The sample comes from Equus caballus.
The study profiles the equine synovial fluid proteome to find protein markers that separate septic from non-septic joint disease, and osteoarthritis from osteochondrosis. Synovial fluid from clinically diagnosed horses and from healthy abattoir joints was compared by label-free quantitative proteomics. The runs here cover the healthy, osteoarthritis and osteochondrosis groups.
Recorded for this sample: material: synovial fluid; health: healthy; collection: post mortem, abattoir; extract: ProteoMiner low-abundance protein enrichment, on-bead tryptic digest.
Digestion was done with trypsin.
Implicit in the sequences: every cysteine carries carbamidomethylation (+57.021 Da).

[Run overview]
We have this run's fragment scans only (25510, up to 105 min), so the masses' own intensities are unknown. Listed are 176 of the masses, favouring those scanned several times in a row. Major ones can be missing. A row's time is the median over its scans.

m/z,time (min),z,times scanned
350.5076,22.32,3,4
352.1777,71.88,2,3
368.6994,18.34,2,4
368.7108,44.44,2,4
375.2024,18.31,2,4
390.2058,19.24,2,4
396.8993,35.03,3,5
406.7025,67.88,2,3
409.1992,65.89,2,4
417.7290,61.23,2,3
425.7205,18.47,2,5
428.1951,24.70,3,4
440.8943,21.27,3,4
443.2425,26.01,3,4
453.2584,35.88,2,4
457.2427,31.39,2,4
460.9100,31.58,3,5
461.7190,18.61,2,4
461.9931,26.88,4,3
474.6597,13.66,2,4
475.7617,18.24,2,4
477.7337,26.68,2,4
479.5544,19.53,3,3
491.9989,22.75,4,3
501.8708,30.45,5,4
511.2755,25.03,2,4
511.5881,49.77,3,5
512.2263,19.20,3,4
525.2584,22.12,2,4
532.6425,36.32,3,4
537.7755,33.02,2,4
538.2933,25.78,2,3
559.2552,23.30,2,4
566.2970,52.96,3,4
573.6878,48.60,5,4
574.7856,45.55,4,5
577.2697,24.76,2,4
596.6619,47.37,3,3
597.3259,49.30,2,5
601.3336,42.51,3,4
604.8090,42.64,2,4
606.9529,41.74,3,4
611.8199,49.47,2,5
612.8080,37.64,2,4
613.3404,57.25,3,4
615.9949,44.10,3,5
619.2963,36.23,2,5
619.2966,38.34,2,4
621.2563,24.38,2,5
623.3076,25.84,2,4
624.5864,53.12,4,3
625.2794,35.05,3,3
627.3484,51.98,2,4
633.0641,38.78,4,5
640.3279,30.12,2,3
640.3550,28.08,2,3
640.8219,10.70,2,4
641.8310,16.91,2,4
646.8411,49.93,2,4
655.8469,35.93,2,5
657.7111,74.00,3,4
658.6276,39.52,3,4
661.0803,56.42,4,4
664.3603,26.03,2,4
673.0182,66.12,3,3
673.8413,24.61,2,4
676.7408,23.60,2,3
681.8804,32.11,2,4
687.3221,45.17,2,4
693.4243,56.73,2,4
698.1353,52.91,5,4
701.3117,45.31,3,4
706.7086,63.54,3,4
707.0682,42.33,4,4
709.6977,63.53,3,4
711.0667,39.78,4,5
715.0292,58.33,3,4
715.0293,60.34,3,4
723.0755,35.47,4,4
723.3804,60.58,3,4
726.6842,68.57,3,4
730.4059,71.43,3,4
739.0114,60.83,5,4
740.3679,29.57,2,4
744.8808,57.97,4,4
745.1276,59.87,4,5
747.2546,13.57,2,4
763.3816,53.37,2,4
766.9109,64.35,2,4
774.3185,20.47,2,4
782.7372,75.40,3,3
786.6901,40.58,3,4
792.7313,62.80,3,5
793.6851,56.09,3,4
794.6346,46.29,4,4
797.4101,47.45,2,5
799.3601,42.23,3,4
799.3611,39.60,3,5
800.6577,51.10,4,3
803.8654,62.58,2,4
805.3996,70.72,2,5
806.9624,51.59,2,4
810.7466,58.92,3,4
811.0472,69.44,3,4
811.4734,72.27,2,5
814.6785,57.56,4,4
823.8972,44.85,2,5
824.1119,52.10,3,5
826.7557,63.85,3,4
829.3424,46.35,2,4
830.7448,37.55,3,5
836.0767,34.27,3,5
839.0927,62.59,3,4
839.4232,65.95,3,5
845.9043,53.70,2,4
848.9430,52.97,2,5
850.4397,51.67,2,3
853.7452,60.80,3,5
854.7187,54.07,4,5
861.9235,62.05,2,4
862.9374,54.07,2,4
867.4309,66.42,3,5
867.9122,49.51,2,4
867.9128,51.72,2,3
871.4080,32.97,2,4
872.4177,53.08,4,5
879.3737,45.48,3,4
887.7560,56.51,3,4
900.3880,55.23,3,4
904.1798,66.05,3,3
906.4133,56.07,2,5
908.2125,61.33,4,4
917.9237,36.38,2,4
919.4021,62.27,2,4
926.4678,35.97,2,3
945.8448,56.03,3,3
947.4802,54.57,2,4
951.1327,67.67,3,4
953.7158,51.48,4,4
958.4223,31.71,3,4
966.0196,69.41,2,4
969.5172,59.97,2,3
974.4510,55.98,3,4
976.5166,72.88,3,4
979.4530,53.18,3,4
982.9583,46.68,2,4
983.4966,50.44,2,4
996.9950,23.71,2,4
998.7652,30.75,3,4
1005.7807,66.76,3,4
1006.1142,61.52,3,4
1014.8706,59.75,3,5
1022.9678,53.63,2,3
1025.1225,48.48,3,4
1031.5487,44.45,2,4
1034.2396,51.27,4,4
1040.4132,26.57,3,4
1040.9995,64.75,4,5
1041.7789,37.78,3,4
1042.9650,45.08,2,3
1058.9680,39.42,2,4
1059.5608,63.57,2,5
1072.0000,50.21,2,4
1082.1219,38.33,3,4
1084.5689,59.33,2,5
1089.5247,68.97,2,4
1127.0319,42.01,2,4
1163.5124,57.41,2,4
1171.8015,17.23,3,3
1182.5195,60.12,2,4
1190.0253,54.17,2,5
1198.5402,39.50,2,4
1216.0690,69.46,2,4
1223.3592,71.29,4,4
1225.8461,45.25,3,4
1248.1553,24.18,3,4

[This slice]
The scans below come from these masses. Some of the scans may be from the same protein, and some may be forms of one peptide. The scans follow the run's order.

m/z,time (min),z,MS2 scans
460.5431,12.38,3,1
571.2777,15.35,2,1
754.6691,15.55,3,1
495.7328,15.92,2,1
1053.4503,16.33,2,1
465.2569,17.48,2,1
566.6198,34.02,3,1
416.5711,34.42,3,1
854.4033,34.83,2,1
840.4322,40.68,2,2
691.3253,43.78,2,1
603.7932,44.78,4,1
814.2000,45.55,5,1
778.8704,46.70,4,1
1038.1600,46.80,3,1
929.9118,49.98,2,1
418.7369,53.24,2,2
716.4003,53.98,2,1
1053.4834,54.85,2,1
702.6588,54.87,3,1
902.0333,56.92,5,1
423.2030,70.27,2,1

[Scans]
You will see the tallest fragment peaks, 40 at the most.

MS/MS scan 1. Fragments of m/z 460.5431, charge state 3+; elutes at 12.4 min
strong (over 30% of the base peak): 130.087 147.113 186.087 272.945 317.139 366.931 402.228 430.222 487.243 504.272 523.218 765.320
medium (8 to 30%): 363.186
Best match: RCIGQGGQCSEK (secure)
From: Complement factor properdin (CFP, F6SP74)
Peak labels: 487.243 b4; 317.139 b2; 147.113 y1; 130.087 y1-17; 765.320 y7; 523.218 y4; 402.228 a3; 430.222 b3; 186.087 internal GQ; 363.186 y3

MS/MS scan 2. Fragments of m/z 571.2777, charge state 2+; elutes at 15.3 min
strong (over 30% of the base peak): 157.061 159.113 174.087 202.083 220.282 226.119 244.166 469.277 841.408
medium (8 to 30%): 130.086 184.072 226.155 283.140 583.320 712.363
Best match: NSVEENPQPK (secure)
From: Complement C1r subcomponent (C1R, F6Z5L1)
Peak labels: 244.166 y2; 226.119 internal PQ; 174.087 a2; 469.277 y4; 841.408 y7; 202.083 b2; 583.320 y5; 283.140 b3-18; 712.363 y6; 184.072 b2-18; 226.155 y2-18; 130.086 y1-17

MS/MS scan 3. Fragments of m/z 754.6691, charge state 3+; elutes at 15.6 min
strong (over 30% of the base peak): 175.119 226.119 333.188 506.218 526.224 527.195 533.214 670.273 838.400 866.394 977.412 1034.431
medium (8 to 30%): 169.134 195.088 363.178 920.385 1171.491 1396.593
Best match: RTCDHPVPQHGGPSCAGDASR (probable)
From: Complement factor properdin (CFP, F6SP74)
Peak labels: 533.214 b4; 1034.431 y11; 866.394 b7; 838.400 a7; 333.188 y3; 670.273 b5; 977.412 y10; 175.119 y1; 226.119 internal PQ; 1396.593 y14; 1171.491 y12; 195.088 internal HG; 920.385 y9; 363.178 internal PQH

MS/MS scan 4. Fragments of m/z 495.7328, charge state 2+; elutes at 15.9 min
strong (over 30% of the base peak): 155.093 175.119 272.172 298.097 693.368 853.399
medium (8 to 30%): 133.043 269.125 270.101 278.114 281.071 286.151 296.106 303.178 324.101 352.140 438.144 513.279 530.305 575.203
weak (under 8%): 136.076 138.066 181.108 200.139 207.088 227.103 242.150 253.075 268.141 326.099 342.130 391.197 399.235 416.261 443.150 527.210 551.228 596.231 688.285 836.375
Best match: HCYNIQR (secure)
From: Complement factor properdin (CFP, F6SP74)
Peak labels: 853.399 y6; 175.119 y1; 693.368 y5; 298.097 b2; 438.144 internal CYN; 286.151 y2-17; 530.305 y4; 324.101 internal CY; 296.106 internal CY-28; 278.114 internal YN; 303.178 y2; 133.043 immonium C(cam); 270.101 a2; 513.279 y4-17; 575.203 b4; 136.076 immonium Y; 416.261 y3; 836.375 y6-17; 551.228 internal CYNI; 242.150 internal IQ; 443.150 b3-18; 391.197 internal YNI; 688.285 b5; 399.235 y3-17

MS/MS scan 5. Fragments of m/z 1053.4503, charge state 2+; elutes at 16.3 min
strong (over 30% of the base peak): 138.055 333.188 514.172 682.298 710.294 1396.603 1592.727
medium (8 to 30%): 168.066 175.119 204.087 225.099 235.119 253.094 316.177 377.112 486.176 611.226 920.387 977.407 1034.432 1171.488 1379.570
Compared with scan 3, this peptide measures about 156.10 Da lighter. The peaks in common include scan 3's y1, y3, y9, y10, y11, y12 and y14. Shifted by that mass: that scan's b4 to 377.112 (b3 here), b5 to 514.172 (b4 here), b7 to 710.294 (b6 here).
Best match: TCDHPVPQHGGPSCAGDASR (secure)
From: Complement factor properdin (CFP, F6SP74)
Peak labels: 1396.603 y14; 514.172 b4; 333.188 y3; 710.294 b6; 1592.727 y16; 682.298 a6; 486.176 a4; 1034.432 y11; 611.226 b5; 225.099 internal DH-28; 235.119 internal HP; 1171.488 y12; 175.119 y1; 377.112 b3; 253.094 internal DH; 977.407 y10; 1379.570 y14-17; 920.387 y9

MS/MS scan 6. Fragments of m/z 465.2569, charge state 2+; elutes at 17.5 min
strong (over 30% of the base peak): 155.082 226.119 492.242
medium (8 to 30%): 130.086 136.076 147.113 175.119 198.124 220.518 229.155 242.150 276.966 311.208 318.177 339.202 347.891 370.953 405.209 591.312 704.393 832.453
Best match: PGALVSSGNK (secure)
From: Procollagen C-endopeptidase enhancer 2 (PCOLCE2, A0A5F5PKQ8)
Peak labels: 226.119 b3; 155.082 b2; 492.242 y5; 832.453 y9; 311.208 a4; 147.113 y1; 591.312 y6; 130.086 y1-17; 339.202 b4; 405.209 y4; 242.150 internal GAL; 318.177 y3; 704.393 y7; 198.124 a3

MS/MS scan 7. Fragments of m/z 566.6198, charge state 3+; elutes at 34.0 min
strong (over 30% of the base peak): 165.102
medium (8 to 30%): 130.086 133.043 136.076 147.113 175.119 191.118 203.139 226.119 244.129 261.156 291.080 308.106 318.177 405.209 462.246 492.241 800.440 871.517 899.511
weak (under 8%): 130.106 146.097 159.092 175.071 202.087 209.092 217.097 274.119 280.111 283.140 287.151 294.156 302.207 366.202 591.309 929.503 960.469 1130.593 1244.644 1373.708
Against scan 6, the neutral mass is about 768.34 Da heavier. Shared peaks include scan 6's y1, y3, y4, y5 and y6.
Best match: FCGTFRPGALVSSGNK (secure)
From: Procollagen C-endopeptidase enhancer 2 (PCOLCE2, A0A5F5PKQ8)
Peak labels: 492.241 y5; 226.119 internal PGA; 147.113 y1; 130.086 y1-17; 405.209 y4; 261.156 y2; 318.177 y3; 308.106 b2; 133.043 immonium C(cam); 462.246 internal GTFR; 244.129 y2-17; 280.111 a2; 591.309 y6; 929.503 y10; 1373.708 y14-17; 287.151 y6-18^2

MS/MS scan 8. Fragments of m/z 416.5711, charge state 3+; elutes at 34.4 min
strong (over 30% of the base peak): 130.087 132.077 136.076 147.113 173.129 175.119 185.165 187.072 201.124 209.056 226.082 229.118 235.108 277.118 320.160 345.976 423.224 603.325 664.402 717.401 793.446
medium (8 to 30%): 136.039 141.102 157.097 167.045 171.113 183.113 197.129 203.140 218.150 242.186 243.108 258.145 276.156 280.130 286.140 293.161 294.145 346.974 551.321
Best match: NQLVELKFEK (secure)
From: Procollagen C-endopeptidase enhancer 2 (PCOLCE2, A0A5F5PKQ8)
Peak labels: 147.113 y1; 130.087 y1-17; 423.224 y3; 793.446 y6; 664.402 y5; 226.082 b2-17; 551.321 y4; 258.145 y2-18; 243.108 b2; 276.156 y2

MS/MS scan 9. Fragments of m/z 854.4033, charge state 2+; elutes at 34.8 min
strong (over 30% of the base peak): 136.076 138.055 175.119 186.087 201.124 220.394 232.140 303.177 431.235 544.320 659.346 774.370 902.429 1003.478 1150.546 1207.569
Best match: LSDGQGFTQDDLQAGR (secure)
From: Chondroitin sulfate proteoglycan 4 (CSPG4, F6T201)
Peak labels: 1207.569 y11; 1003.478 y9; 544.320 y5; 659.346 y6; 175.119 y1; 186.087 internal GQ; 232.140 y2; 303.177 y3; 902.429 y8; 774.370 y7; 201.124 b2; 431.235 y4; 1150.546 y10

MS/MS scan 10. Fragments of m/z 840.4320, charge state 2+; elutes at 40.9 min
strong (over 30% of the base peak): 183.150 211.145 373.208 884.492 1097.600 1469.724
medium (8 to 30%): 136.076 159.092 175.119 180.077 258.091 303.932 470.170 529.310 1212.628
Best match: LPPCDNVNLQRPSGL (probable)
From: Microfibril associated protein 5 (MFAP5, A0A3Q2HBM1)
Peak labels: 183.150 a2; 1469.724 y13; 373.208 y4; 211.145 b2; 884.492 y8; 1097.600 y10; 470.170 internal PPCD; 258.091 internal PC; 1212.628 y11; 529.310 y5

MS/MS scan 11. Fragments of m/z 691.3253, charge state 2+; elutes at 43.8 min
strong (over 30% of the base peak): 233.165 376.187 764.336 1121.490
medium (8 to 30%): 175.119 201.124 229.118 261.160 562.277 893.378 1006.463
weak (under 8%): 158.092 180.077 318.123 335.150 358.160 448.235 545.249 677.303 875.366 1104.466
Best match: FIDLESDNLCR (secure)
From: Procollagen C-endopeptidase enhancer 2 (PCOLCE2, A0A5F5PKQ8)
Peak labels: 233.165 a2; 1121.490 y9; 376.187 b3; 764.336 y6; 562.277 y4; 893.378 y7; 261.160 b2; 201.124 internal ID-28; 175.119 y1; 1006.463 y8; 229.118 internal ID; 318.123 y2-17; 677.303 y5; 335.150 y2; 1104.466 y9-17; 875.366 y7-18; 448.235 y3; 358.160 internal DLE; 545.249 y4-17; 158.092 y1-17

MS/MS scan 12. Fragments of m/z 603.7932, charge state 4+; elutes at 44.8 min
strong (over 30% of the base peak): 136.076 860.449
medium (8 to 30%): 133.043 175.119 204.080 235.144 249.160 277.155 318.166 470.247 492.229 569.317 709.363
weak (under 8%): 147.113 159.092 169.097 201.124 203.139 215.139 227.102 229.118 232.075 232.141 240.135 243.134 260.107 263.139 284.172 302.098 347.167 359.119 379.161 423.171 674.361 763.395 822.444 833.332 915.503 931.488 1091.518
Best match: TGLEMGDELLYVCAPGHVTGHR (probable)
From: Sushi domain containing 5 (SUSD5, F7BXE4)
Peak labels: 136.076 immonium Y; 860.449 y8; 235.144 internal YV-28; 249.160 internal LY-28; 175.119 y1; 470.247 y4; 569.317 y5; 277.155 internal LY; 133.043 immonium C(cam); 204.080 internal CA-28; 931.488 y9; 232.075 internal CA; 243.134 internal LE; 423.171 internal YVC; 215.139 internal LE-28; 1091.518 y10; 763.395 y7; 833.332 b8; 169.097 internal AP; 260.107 internal VC; 302.098 internal GDE; 263.139 internal YV; 201.124 internal VT

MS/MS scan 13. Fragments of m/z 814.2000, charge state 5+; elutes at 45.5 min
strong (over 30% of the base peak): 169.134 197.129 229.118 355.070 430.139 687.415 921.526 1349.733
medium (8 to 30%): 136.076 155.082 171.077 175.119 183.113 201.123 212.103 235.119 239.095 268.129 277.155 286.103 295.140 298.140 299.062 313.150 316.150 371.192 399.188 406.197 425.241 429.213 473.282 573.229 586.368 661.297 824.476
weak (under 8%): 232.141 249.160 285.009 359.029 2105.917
Best match: IDSTPVPGGTYNALCIKDEEKPCGDPPSFPHTILQGR (probable)
From: Sushi domain containing 5 (SUSD5, F7BXE4)
Peak labels: 169.134 internal PV-28; 1349.733 y12; 229.118 b2; 921.526 y8; 430.139 internal PCGD; 197.129 internal PV; 687.415 y6; 399.188 b4-18; 298.140 b3-18; 201.123 a2; 235.119 internal PH; 136.076 immonium Y; 212.103 internal PGG; 473.282 y4; 175.119 y1; 824.476 y7; 316.150 b3; 586.368 y5; 155.082 internal PG; 313.150 internal PGGT; 429.213 internal PPSF; 232.141 y2

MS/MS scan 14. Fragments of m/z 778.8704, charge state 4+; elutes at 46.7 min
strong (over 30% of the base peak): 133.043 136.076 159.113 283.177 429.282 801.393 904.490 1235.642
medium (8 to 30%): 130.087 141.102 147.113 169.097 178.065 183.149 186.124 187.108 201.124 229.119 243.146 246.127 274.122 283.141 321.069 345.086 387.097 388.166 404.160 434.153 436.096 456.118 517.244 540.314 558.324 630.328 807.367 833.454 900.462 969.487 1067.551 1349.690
Best match: CKDLLGGGVSVEDCCLNPAYAFQEPGKK (probable)
From: Complement factor properdin (CFP, F6SP74)
Peak labels: 429.282 y4; 1235.642 y11; 159.113 internal VS-28; 136.076 immonium Y; 801.393 b8; 904.490 y8; 283.177 internal PGK; 133.043 a1; 1067.551 y9; 187.108 internal VS; 833.454 y7; 186.124 internal GK; 169.097 internal PA; 1349.690 y12; 436.096 internal DCC; 321.069 internal CC; 388.166 internal CLN; 630.328 b5; 229.119 internal DL; 201.124 internal DL-28; 517.244 b4; 141.102 internal PA-28; 558.324 y5; 147.113 y1; 274.122 internal CL; 900.462 b9; 404.160 b3; 283.141 internal NPA; 540.314 y5-18; 434.153 internal CCL; 130.087 y1-17; 246.127 internal CL-28; 969.487 b10-18

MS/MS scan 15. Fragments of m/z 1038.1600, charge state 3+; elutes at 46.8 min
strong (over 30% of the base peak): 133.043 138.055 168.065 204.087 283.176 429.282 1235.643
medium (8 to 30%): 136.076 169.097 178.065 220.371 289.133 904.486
Same neutral mass as scan 14, in a different charge state and at about the same time. Recurring here: that scan's y4, y8 and y11.
Best match: CKDLLGGGVSVEDCCLNPAYAFQEPGKK (uncertain)
From: Complement factor properdin (CFP, F6SP74), if the peptide is right
Peak labels: 429.282 y4; 1235.643 y11; 283.176 internal PGK; 133.043 a1; 904.486 y8; 136.076 immonium Y; 169.097 internal PA; 289.133 b2

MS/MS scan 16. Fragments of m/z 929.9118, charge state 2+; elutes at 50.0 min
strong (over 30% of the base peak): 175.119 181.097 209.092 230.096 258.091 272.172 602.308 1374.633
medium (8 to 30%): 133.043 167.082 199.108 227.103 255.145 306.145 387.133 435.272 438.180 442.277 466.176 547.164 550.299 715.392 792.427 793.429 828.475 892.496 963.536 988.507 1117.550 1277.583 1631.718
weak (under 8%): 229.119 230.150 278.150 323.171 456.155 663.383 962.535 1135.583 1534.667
Best match: no reliable match
Part of the spectrum fits: EVTKEVVNSEDGSDCGDAVELDLFR, 3+, precursor 928.43. Ions: 175.119 y1; 229.119 b2; 435.272 y3; 550.299 y4; 663.383 y5; 792.427 y6; 962.535 y8; 1374.633 b13

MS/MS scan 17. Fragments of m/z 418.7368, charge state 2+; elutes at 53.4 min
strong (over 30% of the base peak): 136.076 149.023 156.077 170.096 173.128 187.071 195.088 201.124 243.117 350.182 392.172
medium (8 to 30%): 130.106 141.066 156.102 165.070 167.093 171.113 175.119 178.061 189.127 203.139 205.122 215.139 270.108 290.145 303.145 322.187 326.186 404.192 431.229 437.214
Best match: no peptide assigned

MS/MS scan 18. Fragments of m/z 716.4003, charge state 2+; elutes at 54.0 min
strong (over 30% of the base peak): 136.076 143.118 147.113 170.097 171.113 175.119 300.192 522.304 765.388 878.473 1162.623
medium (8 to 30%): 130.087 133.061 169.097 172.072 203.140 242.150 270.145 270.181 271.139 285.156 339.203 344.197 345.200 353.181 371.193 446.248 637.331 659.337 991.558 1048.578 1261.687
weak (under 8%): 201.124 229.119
Best match: VAVNGLLQDYLAR (secure)
From: Cartilage intermediate layer protein 2 (CILP2, F7CCP9)
Peak labels: 171.113 b2; 143.118 a2; 878.473 y7; 175.119 y1; 1162.623 y10; 522.304 y4; 765.388 y6; 136.076 immonium Y; 1048.578 y9; 285.156 internal AVN; 242.150 internal LQ; 271.139 internal VNG; 270.181 b3; 172.072 internal NG; 637.331 y5; 1261.687 y11; 991.558 y8

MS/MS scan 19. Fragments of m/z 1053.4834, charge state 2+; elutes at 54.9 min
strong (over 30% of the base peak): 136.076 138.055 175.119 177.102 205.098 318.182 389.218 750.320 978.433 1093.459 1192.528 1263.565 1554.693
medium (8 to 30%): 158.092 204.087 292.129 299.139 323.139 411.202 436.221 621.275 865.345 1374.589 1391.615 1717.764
Best match: GFLAYYQAVDLDECASQR (secure)
From: Complement C1r subcomponent (C1R, F6Z5L1)
Peak labels: 318.182 b3; 136.076 immonium Y; 1263.565 y11; 750.320 y6; 205.098 b2; 1093.459 y9; 1192.528 y10; 978.433 y8; 177.102 a2; 1554.693 y13; 389.218 b4; 175.119 y1; 292.129 internal YQ; 865.345 y7; 1391.615 y12; 1374.589 y12-17; 621.275 y5; 1717.764 y14; 158.092 y1-17

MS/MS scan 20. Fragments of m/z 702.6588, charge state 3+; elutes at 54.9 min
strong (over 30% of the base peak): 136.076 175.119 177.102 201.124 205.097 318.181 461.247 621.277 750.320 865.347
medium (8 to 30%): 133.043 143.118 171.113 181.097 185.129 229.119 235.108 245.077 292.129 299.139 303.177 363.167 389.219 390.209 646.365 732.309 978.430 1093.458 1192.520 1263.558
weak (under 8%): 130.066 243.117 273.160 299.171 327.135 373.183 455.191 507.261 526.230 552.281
Same neutral mass as scan 19, at another charge and at about the same time. Shared peaks include that scan's y1, y5, y6, y7, y8, y9, y10 and y11.
Best match: GFLAYYQAVDLDECASQR (secure)
From: Complement C1r subcomponent (C1R, F6Z5L1)
Peak labels: 136.076 immonium Y; 177.102 a2; 205.097 b2; 318.181 b3; 621.277 y5; 865.347 y7; 175.119 y1; 461.247 y4; 750.320 y6; 201.124 internal DL-28; 1093.458 y9; 292.129 internal YQ; 390.209 y3; 978.430 y8; 299.139 internal YY-28; 229.119 internal DL; 389.219 b4; 143.118 internal AV-28; 363.167 internal YQA; 245.077 internal DE; 133.043 immonium C(cam); 185.129 internal LA; 732.309 y6-18; 1192.520 y10; 303.177 y2; 171.113 internal AV; 1263.558 y11; 235.108 internal AY; 526.230 internal AYYQ; 455.191 internal YYQ; 299.171 internal QAV; 373.183 y3-17; 552.281 b5; 327.135 internal YY

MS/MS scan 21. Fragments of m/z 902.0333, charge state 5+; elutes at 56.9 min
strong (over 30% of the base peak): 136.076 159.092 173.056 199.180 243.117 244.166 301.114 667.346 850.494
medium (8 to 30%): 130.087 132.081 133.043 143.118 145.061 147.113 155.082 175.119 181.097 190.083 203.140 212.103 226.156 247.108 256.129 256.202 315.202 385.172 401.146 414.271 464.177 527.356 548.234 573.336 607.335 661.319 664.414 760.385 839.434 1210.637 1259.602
Best match: GDQYCGGLLERPSGSFTTPNWPDRDYPAGVTCVWHIVAPK as its M+2 isotope (probable)
From: Procollagen C-endopeptidase enhancer 2 (PCOLCE2, A0A5F5PKQ8)
Peak labels: 159.092 immonium W; 244.166 y2; 136.076 immonium Y; 301.114 b3; 173.056 b2; 850.494 y7; 147.113 y1; 315.202 y3; 226.156 y2-18; 212.103 internal PN; 133.043 immonium C(cam); 527.356 y5; 145.061 a2; 130.087 y1-17; 664.414 y6; 464.177 b4; 1210.637 y10; 414.271 y4

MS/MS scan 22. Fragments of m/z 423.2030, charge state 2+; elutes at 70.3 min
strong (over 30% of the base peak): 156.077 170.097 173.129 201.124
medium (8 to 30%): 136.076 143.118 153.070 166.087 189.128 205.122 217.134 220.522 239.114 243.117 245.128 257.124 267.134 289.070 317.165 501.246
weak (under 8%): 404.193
Best match: no peptide assigned

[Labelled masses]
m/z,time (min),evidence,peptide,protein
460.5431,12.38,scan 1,RCIGQGGQCSEK,CFP
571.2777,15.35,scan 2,NSVEENPQPK,C1R
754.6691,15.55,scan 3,RTCDHPVPQHGGPSCAGDASR,CFP
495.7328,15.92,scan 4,HCYNIQR,CFP
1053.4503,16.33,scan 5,TCDHPVPQHGGPSCAGDASR,CFP
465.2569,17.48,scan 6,PGALVSSGNK,PCOLCE2
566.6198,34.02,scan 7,FCGTFRPGALVSSGNK,PCOLCE2
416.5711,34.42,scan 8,NQLVELKFEK,PCOLCE2
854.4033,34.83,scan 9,LSDGQGFTQDDLQAGR,CSPG4
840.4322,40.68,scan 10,LPPCDNVNLQRPSGL,MFAP5
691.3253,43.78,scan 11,FIDLESDNLCR,PCOLCE2
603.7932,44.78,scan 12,TGLEMGDELLYVCAPGHVTGHR,SUSD5
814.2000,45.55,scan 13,IDSTPVPGGTYNALCIKDEEKPCGDPPSFPHTILQGR,SUSD5
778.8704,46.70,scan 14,CKDLLGGGVSVEDCCLNPAYAFQEPGKK,CFP
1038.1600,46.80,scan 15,CKDLLGGGVSVEDCCLNPAYAFQEPGKK (uncertain),"CFP, if the peptide is right"
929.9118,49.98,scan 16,unknown,-
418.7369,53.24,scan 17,unknown,-
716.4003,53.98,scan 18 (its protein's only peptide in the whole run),VAVNGLLQDYLAR,CILP2 (rests on one peptide)
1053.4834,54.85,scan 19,GFLAYYQAVDLDECASQR,C1R
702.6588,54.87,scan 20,GFLAYYQAVDLDECASQR,C1R
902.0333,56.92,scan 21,GDQYCGGLLERPSGSFTTPNWPDRDYPAGVTCVWHIVAPK as its M+2 isotope,PCOLCE2
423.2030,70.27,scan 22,unknown,-

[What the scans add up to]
- Scans 1, 3, 4, 5 and 14: 5 peptides of Complement factor properdin (CFP, F6SP74). These scans cover residues 42-69, 102-113, 281-301 and 368-374 of its 468 residues. Scan 15 may belong here too.
- Scans 2, 19 and 20: 2 peptides of Complement C1r subcomponent (C1R, F6Z5L1). These scans cover residues 134-161 of its 706 residues.
- Scans 6, 7, 8, 11 and 21: 5 peptides of Procollagen C-endopeptidase enhancer 2 (PCOLCE2, A0A5F5PKQ8). These scans cover residues 76-86, 105-120 and 149-198 of its 386 residues.
- Scans 12 and 13: 2 peptides of Sushi domain containing 5 (SUSD5, F7BXE4). These scans cover residues 93-151 of its 608 residues.